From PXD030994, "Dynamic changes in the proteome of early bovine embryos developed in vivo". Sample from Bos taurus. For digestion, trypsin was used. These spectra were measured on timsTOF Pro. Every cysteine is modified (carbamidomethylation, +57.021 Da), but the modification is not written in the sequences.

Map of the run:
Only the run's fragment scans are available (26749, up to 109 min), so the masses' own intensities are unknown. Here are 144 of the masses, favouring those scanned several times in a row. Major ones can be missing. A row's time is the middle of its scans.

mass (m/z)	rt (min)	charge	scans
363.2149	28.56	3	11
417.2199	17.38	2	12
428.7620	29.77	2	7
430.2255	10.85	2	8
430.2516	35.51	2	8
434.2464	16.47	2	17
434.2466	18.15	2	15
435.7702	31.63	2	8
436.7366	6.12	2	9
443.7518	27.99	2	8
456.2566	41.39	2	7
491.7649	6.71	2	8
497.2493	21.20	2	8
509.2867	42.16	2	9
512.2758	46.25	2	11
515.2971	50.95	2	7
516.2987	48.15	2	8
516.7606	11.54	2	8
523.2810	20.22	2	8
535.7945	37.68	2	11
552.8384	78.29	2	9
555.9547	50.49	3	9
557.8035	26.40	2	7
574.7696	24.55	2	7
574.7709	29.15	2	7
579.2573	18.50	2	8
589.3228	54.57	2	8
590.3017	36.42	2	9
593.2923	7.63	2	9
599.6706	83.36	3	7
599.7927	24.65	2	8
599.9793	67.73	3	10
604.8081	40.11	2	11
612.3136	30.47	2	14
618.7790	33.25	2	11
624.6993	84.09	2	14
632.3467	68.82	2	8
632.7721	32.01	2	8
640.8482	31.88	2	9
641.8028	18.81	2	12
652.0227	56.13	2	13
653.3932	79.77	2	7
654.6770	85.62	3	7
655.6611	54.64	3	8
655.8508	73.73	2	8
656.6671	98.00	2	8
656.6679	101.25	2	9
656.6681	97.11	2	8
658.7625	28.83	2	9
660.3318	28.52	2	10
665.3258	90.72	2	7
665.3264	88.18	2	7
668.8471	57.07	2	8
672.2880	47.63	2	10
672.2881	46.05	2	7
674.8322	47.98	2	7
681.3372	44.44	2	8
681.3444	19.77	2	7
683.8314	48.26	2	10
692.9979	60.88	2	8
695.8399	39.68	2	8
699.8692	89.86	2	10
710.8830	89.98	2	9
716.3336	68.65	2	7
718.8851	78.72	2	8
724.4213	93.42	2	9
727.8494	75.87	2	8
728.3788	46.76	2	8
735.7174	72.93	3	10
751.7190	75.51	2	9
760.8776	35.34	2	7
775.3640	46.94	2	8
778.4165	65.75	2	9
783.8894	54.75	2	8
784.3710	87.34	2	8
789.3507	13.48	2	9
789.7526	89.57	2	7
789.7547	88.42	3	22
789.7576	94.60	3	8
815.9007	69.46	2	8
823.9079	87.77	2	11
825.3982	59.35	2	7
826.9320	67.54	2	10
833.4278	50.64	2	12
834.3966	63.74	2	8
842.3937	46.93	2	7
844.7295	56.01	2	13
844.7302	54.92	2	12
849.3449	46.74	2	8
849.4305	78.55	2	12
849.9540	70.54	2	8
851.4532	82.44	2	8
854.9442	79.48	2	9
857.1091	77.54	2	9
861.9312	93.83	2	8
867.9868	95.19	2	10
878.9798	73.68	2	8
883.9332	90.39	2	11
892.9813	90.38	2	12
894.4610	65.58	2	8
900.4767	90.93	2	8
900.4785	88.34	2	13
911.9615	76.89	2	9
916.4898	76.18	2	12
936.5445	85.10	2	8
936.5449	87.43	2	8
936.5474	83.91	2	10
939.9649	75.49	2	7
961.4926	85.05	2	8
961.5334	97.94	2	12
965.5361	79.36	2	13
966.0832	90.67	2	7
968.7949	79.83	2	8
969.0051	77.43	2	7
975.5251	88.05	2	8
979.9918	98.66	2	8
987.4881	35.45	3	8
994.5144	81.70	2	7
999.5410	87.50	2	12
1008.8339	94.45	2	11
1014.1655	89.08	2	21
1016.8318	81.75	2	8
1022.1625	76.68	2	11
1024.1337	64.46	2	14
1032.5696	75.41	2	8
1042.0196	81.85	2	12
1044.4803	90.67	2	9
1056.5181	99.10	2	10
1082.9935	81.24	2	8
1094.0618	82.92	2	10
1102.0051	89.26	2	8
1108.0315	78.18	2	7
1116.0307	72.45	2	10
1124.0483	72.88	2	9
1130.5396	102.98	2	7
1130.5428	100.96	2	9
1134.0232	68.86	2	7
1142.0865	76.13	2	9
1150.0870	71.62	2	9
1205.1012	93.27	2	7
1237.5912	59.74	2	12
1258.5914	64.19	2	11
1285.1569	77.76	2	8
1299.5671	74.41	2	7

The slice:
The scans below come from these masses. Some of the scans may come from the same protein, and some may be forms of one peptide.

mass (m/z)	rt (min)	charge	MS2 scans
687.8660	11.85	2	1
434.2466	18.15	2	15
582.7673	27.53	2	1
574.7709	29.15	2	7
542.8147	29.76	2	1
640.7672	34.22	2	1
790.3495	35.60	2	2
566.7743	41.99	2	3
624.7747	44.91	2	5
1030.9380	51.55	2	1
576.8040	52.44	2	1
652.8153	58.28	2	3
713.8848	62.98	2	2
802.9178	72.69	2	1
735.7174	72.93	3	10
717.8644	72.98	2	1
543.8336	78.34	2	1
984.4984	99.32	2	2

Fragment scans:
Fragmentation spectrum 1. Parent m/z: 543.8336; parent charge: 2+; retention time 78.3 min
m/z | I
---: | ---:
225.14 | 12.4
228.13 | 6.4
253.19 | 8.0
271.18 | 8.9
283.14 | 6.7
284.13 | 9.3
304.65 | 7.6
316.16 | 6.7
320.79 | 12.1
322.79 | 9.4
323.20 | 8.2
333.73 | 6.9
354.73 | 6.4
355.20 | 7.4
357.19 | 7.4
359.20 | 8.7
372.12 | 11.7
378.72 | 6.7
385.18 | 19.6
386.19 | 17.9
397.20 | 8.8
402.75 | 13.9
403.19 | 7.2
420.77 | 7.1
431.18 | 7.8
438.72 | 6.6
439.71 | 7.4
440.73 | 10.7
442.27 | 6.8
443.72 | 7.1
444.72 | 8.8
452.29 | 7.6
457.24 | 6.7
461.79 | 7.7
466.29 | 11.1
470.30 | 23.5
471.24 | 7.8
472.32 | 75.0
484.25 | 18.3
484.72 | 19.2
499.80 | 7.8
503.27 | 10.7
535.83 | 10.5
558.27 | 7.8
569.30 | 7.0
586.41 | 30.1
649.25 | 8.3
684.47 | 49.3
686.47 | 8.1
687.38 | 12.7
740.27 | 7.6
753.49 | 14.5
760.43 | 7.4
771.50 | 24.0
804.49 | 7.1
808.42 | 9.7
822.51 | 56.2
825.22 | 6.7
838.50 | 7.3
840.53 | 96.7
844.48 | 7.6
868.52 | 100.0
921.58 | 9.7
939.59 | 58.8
Suggested sequence: FVS(-h2o)SVIALLR [low, 55%]; or FVSS(-h2o)VIALLR [very low, 35%]
The fragments leave the site open.
Assigned peaks, taking the likeliest candidate: 271.18: y2-NH3+, 316.16: b3+, 385.18: b4-H2O+, 403.19: b4+, 420.77: y8++, 461.79: y9-NH3++, 470.30: y9++, 472.32: y4+, 484.25: b5-H2O+, 684.47: y6+, 753.49: y7-H2O+, 771.50: y7+, 822.51: y8-H2O+, 840.53: y8+, 921.58: y9-H2O+, 939.59: y9+

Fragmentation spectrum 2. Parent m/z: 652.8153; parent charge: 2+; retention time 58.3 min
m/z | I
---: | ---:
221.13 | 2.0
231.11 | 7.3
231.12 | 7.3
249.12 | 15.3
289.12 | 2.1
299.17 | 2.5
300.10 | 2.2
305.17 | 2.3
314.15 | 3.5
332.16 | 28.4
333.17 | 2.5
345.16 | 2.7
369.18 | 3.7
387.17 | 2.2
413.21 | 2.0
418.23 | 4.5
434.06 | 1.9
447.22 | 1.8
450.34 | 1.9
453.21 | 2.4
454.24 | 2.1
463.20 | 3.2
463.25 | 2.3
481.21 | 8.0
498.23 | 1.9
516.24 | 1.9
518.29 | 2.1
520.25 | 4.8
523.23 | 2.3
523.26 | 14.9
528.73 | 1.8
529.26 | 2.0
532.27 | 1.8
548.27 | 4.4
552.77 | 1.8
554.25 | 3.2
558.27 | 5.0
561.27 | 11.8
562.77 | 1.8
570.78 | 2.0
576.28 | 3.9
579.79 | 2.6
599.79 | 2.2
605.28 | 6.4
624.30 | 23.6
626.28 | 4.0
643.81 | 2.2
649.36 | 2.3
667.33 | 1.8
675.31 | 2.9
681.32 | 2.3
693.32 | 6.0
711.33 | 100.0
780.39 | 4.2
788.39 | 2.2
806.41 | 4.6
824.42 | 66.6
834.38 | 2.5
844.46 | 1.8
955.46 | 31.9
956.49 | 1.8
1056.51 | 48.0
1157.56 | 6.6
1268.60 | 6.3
Suggested sequence: FTTMLSTFSNR [high, 99%]
Assigned peaks: 221.13: a2+, 231.11: b2-H2O+, 249.12: b2+, 332.16: b3-H2O+, 447.22: int(TTML), 453.21: a4+, 463.20: b4-H2O+, 481.21: b4+, 523.26: y4+, 576.28: b5-H2O+, 624.30: y5+, 643.81: prec-H2O++, 681.32: b6+, 693.32: y6-H2O+, 711.33: y6+, 806.41: y7-H2O+, 824.42: y7+, 955.46: y8+, 1056.51: y9+, 1157.56: y10+

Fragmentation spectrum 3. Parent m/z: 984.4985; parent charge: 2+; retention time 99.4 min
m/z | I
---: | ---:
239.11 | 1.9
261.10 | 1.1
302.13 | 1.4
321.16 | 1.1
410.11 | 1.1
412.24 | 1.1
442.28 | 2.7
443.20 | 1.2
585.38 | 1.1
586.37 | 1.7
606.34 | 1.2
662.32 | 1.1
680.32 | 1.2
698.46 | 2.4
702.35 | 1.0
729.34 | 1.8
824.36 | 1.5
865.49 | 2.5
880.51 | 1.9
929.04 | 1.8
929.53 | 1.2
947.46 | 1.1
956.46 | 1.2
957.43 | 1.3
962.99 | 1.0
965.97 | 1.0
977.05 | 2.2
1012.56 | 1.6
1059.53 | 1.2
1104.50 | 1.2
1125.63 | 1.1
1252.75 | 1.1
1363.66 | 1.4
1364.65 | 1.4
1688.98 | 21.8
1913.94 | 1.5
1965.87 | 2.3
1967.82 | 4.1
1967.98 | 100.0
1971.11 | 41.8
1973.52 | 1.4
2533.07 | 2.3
Suggested sequence: THGFDGLDLFFLYPGLR [fairly high, 90%]
Assigned peaks: 239.11: b2+, 442.28: y4+, 443.20: b4+, 865.49: y7+, 956.46: b9+, 1012.56: y8+, 1125.63: y9+, 1363.66: b12+, 1364.65: b12+ iso1, 1967.98: prec+

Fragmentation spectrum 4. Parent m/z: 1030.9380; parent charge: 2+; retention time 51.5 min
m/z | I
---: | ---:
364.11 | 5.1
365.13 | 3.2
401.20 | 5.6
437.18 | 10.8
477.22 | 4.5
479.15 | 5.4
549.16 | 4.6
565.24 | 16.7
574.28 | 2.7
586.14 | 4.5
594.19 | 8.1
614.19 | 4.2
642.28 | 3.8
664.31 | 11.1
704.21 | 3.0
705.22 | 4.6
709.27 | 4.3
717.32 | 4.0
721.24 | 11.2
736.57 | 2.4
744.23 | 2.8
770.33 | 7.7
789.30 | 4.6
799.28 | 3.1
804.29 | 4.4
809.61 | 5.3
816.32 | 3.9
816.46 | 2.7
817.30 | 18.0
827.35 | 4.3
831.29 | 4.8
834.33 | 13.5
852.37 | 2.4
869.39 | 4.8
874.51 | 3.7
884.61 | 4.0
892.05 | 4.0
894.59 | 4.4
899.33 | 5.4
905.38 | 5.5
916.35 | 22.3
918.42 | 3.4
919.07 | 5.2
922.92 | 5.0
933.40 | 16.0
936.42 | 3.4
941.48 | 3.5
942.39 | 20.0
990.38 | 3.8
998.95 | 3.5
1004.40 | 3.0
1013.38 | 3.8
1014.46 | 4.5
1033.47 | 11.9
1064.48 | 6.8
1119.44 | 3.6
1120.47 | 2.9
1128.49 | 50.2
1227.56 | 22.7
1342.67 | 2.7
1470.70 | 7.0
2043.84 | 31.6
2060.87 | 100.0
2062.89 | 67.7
Suggested sequence: TDM(ox)DNQIVVSDYVQM(ox)DR [high, 99%]
Assigned peaks: 437.18: y3+, 479.15: b4+, 565.24: y4+, 664.31: y5+, 704.21: b6-NH3+, 721.24: b6+, 816.32: b7-H2O+, 817.30: b7-NH3+, 834.33: b7+, 916.35: b8-NH3+, 922.92: y15++, 933.40: b8+, 942.39: y7+, 998.95: prec-CH4SO++, 1014.46: b9-H2O+, 1128.49: y9+, 1227.56: y10+, 2060.87: prec+

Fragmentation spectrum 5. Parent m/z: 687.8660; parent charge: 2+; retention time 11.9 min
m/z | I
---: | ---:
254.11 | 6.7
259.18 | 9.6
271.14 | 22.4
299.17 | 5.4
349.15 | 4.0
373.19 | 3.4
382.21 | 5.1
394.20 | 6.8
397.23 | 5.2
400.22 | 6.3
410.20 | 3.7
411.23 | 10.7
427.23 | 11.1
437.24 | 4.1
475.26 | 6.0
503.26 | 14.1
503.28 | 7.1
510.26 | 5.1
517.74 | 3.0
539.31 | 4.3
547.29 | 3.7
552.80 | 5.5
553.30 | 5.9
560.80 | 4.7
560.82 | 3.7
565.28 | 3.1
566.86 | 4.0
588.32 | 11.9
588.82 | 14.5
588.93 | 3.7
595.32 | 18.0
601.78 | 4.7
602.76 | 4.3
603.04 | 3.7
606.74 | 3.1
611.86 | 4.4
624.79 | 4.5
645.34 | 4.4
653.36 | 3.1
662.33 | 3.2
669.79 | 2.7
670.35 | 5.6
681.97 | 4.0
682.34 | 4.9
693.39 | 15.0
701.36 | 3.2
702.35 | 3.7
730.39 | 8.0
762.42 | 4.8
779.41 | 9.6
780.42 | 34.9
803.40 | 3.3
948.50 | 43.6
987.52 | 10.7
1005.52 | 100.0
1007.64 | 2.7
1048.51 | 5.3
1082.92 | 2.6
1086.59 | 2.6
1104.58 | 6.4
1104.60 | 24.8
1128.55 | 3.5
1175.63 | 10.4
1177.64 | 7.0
Suggested sequence: AQAVGPASPGKYTK [high, 99%]
Assigned peaks: 254.11: b3-NH3+, 271.14: b3+, 299.17: int(QAV), 382.21: y7-NH3++, 394.20: y3-NH3+, 410.20: b5-NH3+, 411.23: y3+, 427.23: b5+, 503.28: y10++, 539.31: y4+, 547.29: int(PGKYT), 552.80: y11++, 553.30: y11++ iso1, 588.32: y12++, 588.82: y12++ iso1, 595.32: b7+, 682.34: b8+, 693.39: y6+, 762.42: y7-H2O+, 779.41: b9+, 780.42: y7+, 948.50: y9+, 987.52: y10-H2O+, 1005.52: y10+, 1086.59: y11-H2O+, 1104.60: y11+, 1175.63: y12+

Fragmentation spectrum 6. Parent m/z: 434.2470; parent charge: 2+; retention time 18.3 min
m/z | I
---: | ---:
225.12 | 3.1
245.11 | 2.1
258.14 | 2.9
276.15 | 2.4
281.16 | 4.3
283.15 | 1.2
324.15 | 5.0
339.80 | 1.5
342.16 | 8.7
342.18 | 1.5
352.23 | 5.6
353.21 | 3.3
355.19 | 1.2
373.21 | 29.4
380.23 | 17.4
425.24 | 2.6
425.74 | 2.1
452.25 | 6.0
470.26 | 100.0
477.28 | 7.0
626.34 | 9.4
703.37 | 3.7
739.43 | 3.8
Suggested sequence: QLGVPPEK [high, 99%]
Assigned peaks: 258.14: y2-H2O+, 276.15: y2+, 281.16: b3-H2O+, 324.15: int(PPE), 373.21: y3+, 380.23: b4-H2O+, 425.24: prec-H2O++, 425.74: prec-NH3++, 452.25: y4-H2O+, 470.26: y4+, 477.28: b5-H2O+, 626.34: y6+, 703.37: b7-H2O+, 739.43: y7+

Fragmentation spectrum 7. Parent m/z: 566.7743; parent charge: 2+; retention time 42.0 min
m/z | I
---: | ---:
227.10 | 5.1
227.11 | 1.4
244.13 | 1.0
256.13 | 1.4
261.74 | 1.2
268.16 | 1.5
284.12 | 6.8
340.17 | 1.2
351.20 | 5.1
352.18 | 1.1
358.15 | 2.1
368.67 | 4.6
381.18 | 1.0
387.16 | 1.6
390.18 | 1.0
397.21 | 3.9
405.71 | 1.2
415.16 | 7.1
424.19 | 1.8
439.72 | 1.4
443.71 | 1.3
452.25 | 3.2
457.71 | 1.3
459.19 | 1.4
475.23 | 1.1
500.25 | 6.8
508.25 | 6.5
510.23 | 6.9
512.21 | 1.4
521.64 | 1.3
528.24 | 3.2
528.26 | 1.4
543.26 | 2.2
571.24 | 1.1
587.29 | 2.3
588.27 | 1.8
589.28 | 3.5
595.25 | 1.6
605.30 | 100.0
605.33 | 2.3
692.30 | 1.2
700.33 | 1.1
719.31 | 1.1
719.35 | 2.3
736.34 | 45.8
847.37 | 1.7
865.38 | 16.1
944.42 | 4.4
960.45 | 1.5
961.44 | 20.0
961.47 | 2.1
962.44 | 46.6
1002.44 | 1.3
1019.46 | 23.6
Suggested sequence: IGPEMPTMTR [high, 99%]
Assigned peaks: 268.16: b3+, 284.12: int(GPE), 368.67: y6++, 397.21: b4+, 415.16: int(GPEM), 424.19: y7-H2O++, 459.19: int(EMPT), 500.25: a5+, 508.25: y4+, 510.23: y9++, 528.24: b5+, 587.29: y5-H2O+, 605.30: y5+, 719.31: y6-NH3+, 736.34: y6+, 847.37: y7-H2O+, 865.38: y7+, 944.42: y8-H2O+, 962.44: y8+, 1019.46: y9+

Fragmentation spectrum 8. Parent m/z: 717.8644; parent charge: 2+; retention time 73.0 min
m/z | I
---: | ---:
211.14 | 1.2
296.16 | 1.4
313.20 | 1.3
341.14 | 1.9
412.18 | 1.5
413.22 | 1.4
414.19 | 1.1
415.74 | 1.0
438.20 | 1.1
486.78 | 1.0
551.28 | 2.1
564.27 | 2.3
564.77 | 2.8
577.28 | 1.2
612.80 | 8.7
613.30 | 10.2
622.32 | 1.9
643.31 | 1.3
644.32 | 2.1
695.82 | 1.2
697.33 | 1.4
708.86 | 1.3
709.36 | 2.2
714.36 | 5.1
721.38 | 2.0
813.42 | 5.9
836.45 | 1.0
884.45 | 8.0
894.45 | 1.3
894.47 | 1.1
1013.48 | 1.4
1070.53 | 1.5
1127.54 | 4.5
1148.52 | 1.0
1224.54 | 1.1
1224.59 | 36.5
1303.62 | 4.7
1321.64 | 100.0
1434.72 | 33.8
Suggested sequence: LPPGGEAVATETHR [high, 99%]
Assigned peaks: 341.14: int(PGGE), 412.18: int(PGGEA), 413.22: y3+, 438.20: int(PPGGE), 551.28: b6+, 564.27: y11++, 564.77: y11++ iso1, 612.80: y12++, 613.30: y12++ iso1, 622.32: b7+, 643.31: y5+, 697.33: y6-NH3+, 708.86: prec-H2O++, 709.36: prec-NH3++, 714.36: y6+, 721.38: b8+, 813.42: y7+, 884.45: y8+, 1013.48: y9+, 1127.54: y11+, 1224.59: y12+, 1321.64: y13+, 1434.72: prec+

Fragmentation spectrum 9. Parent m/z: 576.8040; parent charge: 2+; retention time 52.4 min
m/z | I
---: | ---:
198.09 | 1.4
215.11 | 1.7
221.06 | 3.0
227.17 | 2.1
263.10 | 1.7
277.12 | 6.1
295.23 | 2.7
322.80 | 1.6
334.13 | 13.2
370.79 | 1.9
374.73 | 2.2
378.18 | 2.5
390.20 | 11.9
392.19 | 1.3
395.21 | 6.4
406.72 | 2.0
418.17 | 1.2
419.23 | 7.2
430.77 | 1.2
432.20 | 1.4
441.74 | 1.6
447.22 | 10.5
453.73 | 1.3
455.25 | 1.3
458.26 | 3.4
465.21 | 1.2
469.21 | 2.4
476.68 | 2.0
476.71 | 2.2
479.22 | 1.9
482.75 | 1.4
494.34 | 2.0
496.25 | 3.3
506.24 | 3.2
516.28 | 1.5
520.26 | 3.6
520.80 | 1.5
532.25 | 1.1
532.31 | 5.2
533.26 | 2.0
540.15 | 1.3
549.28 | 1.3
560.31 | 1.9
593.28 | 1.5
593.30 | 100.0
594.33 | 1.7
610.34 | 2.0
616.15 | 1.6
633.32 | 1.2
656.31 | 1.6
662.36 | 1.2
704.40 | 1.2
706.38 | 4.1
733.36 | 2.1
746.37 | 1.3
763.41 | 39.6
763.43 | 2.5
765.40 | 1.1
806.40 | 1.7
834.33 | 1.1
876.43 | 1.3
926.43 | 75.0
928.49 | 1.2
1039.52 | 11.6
Suggested sequence: LLM(diox)GLPTYGR [fairly high, 90%]
Assigned peaks: 215.11: y2-NH3+, 221.06: int(M(diox)G), 227.17: b2+, 277.12: int(LM(diox)), 378.18: y3-NH3+, 390.20: b3+, 395.21: y3+, 419.23: a4+, 447.22: b4+, 479.22: y4-NH3+, 496.25: y4+, 520.26: y9++, 532.31: a5+, 560.31: b5+, 593.30: y5+, 706.38: y6+, 746.37: y7-NH3+, 763.41: y7+, 926.43: y8+, 1039.52: y9+

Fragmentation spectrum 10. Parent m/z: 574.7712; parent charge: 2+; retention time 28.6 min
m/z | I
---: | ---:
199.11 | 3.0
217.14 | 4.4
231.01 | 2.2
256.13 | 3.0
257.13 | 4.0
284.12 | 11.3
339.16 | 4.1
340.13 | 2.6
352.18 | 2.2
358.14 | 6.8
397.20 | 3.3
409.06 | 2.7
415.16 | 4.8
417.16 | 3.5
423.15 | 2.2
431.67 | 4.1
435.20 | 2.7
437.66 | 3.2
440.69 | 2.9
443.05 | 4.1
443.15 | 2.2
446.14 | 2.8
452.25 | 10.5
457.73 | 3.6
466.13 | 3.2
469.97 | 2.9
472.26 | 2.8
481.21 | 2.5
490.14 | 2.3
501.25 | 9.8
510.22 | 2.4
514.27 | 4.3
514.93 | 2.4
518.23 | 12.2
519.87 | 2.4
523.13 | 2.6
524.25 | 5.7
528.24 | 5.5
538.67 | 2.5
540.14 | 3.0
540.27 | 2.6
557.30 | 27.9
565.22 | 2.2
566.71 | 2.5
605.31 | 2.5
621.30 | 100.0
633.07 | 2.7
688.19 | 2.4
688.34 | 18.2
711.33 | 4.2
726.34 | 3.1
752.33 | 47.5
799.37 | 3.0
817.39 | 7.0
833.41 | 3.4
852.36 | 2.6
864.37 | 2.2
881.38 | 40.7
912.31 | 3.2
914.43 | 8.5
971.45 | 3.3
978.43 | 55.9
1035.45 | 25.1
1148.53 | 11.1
Relative to scan 7, the neutral mass is about 15.99 Da heavier. Recurring here: that scan's b4+ and b5+. Moved by the same mass: scan 7's y4+ to 524.25, y5+ to 621.30, y6+ to 752.33, y7+ to 881.38, y8+ to 978.43.
Suggested sequence: IGPEMPTM(ox)TR [high, 99%]
Assigned peaks: 199.11: int(PT), 284.12: int(GPE), 340.13: int(PEM-H2O), 358.14: int(PEM), 397.20: b4+, 415.16: int(GPEM), 518.23: y9++, 524.25: y4+, 528.24: b5+, 557.30: y5-CH4SO+, 621.30: y5+, 688.34: y6-CH4SO+, 726.34: b7+, 752.33: y6+, 881.38: y7+, 914.43: y8-CH4SO+, 971.45: y9-CH4SO+, 978.43: y8+, 1035.45: y9+, 1148.53: prec+

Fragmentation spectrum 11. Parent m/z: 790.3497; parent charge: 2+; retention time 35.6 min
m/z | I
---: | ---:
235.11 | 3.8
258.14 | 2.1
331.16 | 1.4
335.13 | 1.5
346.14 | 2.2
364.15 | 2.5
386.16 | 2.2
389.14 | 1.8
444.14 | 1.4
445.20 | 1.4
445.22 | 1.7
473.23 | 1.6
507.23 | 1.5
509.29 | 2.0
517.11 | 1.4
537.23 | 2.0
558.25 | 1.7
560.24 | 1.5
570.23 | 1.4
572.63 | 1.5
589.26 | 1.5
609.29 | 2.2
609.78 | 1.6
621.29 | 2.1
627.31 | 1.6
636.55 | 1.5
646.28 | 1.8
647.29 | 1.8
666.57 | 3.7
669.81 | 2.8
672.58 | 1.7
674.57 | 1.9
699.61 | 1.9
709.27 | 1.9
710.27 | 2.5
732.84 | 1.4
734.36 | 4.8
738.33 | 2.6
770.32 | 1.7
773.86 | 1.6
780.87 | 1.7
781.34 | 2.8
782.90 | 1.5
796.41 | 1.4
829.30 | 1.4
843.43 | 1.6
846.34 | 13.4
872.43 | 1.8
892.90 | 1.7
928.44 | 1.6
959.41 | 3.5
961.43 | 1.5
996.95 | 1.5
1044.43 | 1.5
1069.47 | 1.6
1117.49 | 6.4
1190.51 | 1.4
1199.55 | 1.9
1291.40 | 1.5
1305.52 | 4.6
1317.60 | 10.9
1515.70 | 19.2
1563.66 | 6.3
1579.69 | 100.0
Suggested sequence: DFTVSALHGDM(ox)DQK [high, 99%]
Assigned peaks: 235.11: a2+, 258.14: y2-NH3+, 346.14: b3-H2O+, 364.15: b3+, 445.20: b4-H2O+, 507.23: y9-NH3++, 537.23: y4+, 621.29: b6+, 709.27: y6+, 732.84: y13++, 734.36: b7+, 781.34: prec-H2O++, 829.30: y7-NH3+, 846.34: y7+, 928.44: b9+, 959.41: y8+, 1117.49: y10+, 1190.51: b11+, 1199.55: y11-NH3+, 1305.52: b12+, 1317.60: y12+, 1579.69: prec+

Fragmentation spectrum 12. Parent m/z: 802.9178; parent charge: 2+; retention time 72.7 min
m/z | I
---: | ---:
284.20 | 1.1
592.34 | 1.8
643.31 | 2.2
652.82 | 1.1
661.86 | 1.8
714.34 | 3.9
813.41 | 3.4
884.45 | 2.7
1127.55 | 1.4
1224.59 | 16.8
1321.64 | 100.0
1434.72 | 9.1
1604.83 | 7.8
Relative to scan 8, this peptide measures about 170.11 Da heavier. Recurring here: scan 8's y5+, y6+, y7+, y8+, y11+, y12+ and y13+.
Suggested sequence: GILPPGGEAVATETHR [high, 99%]
Assigned peaks: 284.20: b3+, 592.34: b7+, 643.31: y5+, 652.82: y13-NH3++, 714.34: y6+, 813.41: y7+, 884.45: y8+, 1127.55: y11+, 1224.59: y12+, 1321.64: y13+, 1434.72: y14+, 1604.83: prec+

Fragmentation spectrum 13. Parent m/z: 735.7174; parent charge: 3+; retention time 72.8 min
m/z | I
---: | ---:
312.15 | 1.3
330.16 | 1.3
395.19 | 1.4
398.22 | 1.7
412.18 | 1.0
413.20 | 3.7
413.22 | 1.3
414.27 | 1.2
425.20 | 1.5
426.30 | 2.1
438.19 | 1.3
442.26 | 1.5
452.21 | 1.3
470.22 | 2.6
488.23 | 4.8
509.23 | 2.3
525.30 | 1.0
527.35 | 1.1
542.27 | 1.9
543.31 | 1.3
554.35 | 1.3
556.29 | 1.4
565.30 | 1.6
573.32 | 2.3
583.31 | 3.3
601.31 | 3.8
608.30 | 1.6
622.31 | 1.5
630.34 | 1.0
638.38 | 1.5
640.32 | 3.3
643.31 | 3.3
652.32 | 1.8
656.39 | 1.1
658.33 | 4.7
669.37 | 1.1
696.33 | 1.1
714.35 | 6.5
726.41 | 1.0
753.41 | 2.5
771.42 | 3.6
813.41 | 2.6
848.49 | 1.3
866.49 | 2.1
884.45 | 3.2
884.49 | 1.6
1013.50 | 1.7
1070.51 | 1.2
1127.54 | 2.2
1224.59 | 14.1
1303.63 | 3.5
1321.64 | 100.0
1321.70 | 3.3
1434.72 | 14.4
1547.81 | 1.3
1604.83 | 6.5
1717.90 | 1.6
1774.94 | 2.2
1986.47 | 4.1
Against scan 12, this peptide measures about 600.31 Da heavier. Shared peaks include scan 12's y5+, y6+, y7+, y8+, y11+, y12+, y13+ and y14+. Shifted by that mass: that scan's b3+ to 884.49 (b9+ here).
Suggested sequence: DLTTGLGILPPGGEAVATETHR [high, 99%]
Assigned peaks: 312.15: b3-H2O+, 330.16: b3+, 412.18: int(PGGEA), 413.20: b4-H2O+, 413.22: y3+, 438.19: int(PPGGE), 470.22: b5-H2O+, 488.23: b5+, 509.23: int(PPGGEA), 542.27: y4+, 573.32: a6+, 583.31: b6-H2O+, 601.31: b6+, 630.34: a7+, 640.32: b7-H2O+, 643.31: y5+, 652.32: y13-H2O++, 658.33: b7+, 714.35: y6+, 753.41: b8-H2O+, 771.42: b8+, 813.41: y7+, 866.49: b9-H2O+, 884.45: y8+, 884.49: b9+, 1013.50: y9+, 1070.51: y10+, 1127.54: y11+, 1224.59: y12+, 1303.63: y13-H2O+, 1321.64: y13+, 1321.70: b14+, 1434.72: y14+, 1547.81: y15+, 1604.83: y16+, 1717.90: y17+, 1774.94: y18+

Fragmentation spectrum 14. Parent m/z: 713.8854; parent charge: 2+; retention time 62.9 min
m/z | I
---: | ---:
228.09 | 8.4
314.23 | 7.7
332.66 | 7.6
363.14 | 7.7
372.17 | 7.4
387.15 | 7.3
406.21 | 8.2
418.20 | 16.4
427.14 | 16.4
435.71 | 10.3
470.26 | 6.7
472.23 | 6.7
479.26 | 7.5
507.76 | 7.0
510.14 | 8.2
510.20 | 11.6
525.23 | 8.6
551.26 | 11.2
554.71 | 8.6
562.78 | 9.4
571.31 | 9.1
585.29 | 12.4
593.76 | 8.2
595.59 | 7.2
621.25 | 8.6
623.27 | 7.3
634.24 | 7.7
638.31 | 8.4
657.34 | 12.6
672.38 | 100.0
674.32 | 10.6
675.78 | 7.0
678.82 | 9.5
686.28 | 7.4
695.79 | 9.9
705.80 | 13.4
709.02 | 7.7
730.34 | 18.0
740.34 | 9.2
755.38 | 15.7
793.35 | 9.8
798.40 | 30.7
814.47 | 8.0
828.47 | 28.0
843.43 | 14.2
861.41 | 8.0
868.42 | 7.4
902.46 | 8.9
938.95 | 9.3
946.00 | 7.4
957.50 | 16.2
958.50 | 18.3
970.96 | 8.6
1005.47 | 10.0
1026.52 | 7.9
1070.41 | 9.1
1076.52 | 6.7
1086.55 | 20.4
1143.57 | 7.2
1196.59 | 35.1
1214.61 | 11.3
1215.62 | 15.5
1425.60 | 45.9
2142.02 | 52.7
Suggested sequence: IVQEEGVPTLWR [high, 99%]
Assigned peaks: 387.15: int(QEE), 470.26: b4+, 479.26: y8++, 638.31: b6-H2O+, 657.34: y11++, 672.38: y5+, 755.38: b7+, 828.47: y7+, 957.50: y8+, 958.50: y8+ iso1, 1086.55: y9+, 1196.59: y10-H2O+, 1214.61: y10+, 1215.62: y10+ iso1

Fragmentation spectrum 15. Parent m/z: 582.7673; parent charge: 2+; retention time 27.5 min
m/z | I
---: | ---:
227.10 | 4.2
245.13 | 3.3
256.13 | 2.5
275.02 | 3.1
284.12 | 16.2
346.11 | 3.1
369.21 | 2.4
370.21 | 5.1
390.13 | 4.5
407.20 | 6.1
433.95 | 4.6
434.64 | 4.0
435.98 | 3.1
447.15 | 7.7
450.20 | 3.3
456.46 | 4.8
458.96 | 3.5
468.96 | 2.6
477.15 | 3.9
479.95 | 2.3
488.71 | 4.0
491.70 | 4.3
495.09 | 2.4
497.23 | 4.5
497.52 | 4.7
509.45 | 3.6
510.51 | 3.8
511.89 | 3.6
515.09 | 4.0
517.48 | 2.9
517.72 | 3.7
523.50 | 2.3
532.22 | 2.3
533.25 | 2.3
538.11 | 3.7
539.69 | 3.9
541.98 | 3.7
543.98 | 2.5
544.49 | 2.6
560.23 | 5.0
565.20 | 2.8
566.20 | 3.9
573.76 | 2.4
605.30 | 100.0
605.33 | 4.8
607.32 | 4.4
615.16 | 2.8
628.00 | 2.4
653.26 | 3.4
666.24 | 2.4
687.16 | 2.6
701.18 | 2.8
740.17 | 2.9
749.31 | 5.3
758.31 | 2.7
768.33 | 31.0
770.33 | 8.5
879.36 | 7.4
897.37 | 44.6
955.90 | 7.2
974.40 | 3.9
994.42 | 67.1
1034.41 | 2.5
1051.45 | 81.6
Against scan 10, the neutral mass is about 15.99 Da heavier. Shifted by that mass: scan 10's y6+ to 768.33, y7+ to 897.37, y8+ to 994.42, y9+ to 1051.45.
Suggested sequence: IGPEM(ox)PTM(ox)TR [fairly high, 90%]
Assigned peaks: 227.10: int(PE), 488.71: y8-H2O++, 517.72: y9-NH3++, 573.76: prec-H2O++, 768.33: y6+, 879.36: y7-H2O+, 897.37: y7+, 994.42: y8+, 1034.41: y9-NH3+, 1051.45: y9+

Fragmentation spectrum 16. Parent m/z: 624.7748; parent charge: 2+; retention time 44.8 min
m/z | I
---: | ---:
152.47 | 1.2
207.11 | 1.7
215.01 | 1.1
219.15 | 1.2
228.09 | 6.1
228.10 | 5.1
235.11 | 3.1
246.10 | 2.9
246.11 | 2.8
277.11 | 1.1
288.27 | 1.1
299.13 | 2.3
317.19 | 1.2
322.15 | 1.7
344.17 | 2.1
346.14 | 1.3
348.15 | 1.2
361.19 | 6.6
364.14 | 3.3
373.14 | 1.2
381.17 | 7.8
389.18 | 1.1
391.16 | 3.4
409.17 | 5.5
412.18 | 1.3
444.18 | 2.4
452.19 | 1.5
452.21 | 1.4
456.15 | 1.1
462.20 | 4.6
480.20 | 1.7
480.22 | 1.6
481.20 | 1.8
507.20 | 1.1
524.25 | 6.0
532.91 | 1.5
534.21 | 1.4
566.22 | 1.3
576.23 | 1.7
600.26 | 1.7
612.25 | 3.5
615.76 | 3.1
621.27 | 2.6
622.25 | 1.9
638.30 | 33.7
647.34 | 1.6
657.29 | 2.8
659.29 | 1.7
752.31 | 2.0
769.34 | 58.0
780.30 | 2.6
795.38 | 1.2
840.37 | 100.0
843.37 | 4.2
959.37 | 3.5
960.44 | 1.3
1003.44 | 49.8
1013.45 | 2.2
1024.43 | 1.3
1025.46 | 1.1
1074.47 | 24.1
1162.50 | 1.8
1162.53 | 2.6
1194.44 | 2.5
Suggested sequence: SSAYAMNYWR [high, 99%]
Assigned peaks: 228.10: b3-H2O+, 235.11: int(AY), 246.11: b3+, 344.17: y2-NH3+, 361.19: y2+, 381.17: a4+, 409.17: b4+, 412.18: y6-NH3++, 462.20: b5-H2O+, 480.20: b5+, 524.25: y3+, 615.76: prec-H2O++, 621.27: y4-NH3+, 638.30: y4+, 752.31: y5-NH3+, 769.34: y5+, 840.37: y6+, 1003.44: y7+, 1074.47: y8+

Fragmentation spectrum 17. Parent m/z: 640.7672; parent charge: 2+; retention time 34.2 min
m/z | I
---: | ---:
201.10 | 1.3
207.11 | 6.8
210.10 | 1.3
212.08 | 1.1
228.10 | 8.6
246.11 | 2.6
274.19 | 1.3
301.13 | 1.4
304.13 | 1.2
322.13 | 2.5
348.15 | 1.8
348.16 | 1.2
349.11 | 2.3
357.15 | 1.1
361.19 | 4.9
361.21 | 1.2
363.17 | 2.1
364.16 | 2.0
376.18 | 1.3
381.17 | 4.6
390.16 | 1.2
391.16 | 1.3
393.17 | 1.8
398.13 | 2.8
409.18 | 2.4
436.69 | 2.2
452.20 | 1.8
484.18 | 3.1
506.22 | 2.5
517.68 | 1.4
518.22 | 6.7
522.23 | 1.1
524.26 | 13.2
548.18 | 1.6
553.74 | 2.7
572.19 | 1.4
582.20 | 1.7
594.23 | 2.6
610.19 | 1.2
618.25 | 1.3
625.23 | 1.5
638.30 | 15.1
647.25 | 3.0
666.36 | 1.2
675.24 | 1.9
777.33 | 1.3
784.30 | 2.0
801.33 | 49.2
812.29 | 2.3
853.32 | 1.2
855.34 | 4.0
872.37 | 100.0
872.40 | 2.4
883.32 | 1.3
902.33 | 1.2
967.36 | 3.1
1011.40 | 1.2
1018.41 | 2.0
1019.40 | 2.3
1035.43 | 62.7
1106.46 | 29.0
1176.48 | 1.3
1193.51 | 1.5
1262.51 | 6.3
Against scan 16, this peptide measures about 31.98 Da heavier. Shared peaks include scan 16's b3+, b4+, y2+, y3+ and y4+. Shifted by that mass: that scan's y5+ to 801.33, y6+ to 872.37, y7+ to 1035.43, y8+ to 1106.46.
Suggested sequence: SSAYAM(diox)NYWR [fairly high, 90%]
Assigned peaks: 228.10: b3-H2O+, 246.11: b3+, 304.13: int(SAY-H2O), 322.13: int(SAY), 349.11: int(AM(diox)N), 361.19: y2+, 381.17: a4+, 391.16: b4-H2O+, 393.17: int(SAYA), 398.13: int(YAM(diox)), 409.18: b4+, 436.69: y6++, 518.22: y7++, 524.26: y3+, 553.74: y8++, 625.23: b6-H2O+, 638.30: y4+, 784.30: y5-NH3+, 801.33: y5+, 855.34: y6-NH3+, 872.37: y6+, 902.33: b8-H2O+, 1018.41: y7-NH3+, 1019.40: y7-NH3+ iso1, 1035.43: y7+, 1106.46: y8+, 1176.48: y9-NH3+, 1193.51: y9+

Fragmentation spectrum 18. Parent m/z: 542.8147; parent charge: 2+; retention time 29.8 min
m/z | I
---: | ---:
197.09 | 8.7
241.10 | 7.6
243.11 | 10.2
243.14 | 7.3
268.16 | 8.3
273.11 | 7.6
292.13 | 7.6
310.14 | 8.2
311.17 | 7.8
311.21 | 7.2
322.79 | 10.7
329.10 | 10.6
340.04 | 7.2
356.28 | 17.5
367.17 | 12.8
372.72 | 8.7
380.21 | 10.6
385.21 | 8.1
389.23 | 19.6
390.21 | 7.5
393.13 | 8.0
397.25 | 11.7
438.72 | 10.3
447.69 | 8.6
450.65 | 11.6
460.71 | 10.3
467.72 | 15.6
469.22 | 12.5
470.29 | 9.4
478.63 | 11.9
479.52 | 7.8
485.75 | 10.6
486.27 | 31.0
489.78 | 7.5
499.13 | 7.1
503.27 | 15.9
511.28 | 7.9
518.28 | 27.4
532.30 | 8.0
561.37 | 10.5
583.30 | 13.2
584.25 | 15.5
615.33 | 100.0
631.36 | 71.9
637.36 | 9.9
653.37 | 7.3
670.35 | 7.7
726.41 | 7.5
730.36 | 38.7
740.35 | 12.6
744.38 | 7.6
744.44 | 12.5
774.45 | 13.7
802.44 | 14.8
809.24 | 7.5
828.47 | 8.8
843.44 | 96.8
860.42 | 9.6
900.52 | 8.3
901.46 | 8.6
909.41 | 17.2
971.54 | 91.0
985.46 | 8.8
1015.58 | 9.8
Suggested sequence: IKIDPELEK [high, 99%]
Assigned peaks: 389.23: y3+, 470.29: b4+, 486.27: y8++, 518.28: y4+, 615.33: y5+, 730.36: y6+, 843.44: y7+, 971.54: y8+

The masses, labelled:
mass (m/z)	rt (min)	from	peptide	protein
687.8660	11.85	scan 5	AQAVGPASPGKYTK	OVGP1
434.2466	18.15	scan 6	QLGVPPEK	OVGP1
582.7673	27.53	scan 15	IGPEM(ox)PTM(ox)TR	OVGP1
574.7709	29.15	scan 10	IGPEMPTM(ox)TR	OVGP1
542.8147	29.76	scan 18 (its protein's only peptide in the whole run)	IKIDPELEK	COX16 (rests on one peptide)
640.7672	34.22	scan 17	SSAYAM(diox)NYWR	OVGP1
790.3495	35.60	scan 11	DFTVSALHGDM(ox)DQK	EIF4A2
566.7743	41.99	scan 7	IGPEMPTMTR	OVGP1
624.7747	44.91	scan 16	SSAYAMNYWR	OVGP1
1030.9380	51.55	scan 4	TDM(ox)DNQIVVSDYVQM(ox)DR	CCT4
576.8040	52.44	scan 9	LLM(diox)GLPTYGR	OVGP1
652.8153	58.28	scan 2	FTTMLSTFSNR	OVGP1
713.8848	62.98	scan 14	IVQEEGVPTLWR	SLC25A11
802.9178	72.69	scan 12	GILPPGGEAVATETHR	OVGP1
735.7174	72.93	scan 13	DLTTGLGILPPGGEAVATETHR	OVGP1
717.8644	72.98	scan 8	LPPGGEAVATETHR	OVGP1
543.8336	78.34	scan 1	FVS(-h2o)SVIALLR (site uncertain)	OVGP1
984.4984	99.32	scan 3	THGFDGLDLFFLYPGLR	OVGP1

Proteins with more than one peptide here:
- Scans 1, 2, 3, 5, 6, 7, 8, 9, 10, 12, 13, 15, 16 and 17: 11 peptides of Oviduct-specific glycoprotein (OVGP1, Q28042). These scans cover residues 104-114, 117-143, 235-262, 276-289 and 403-434 of its 537 residues.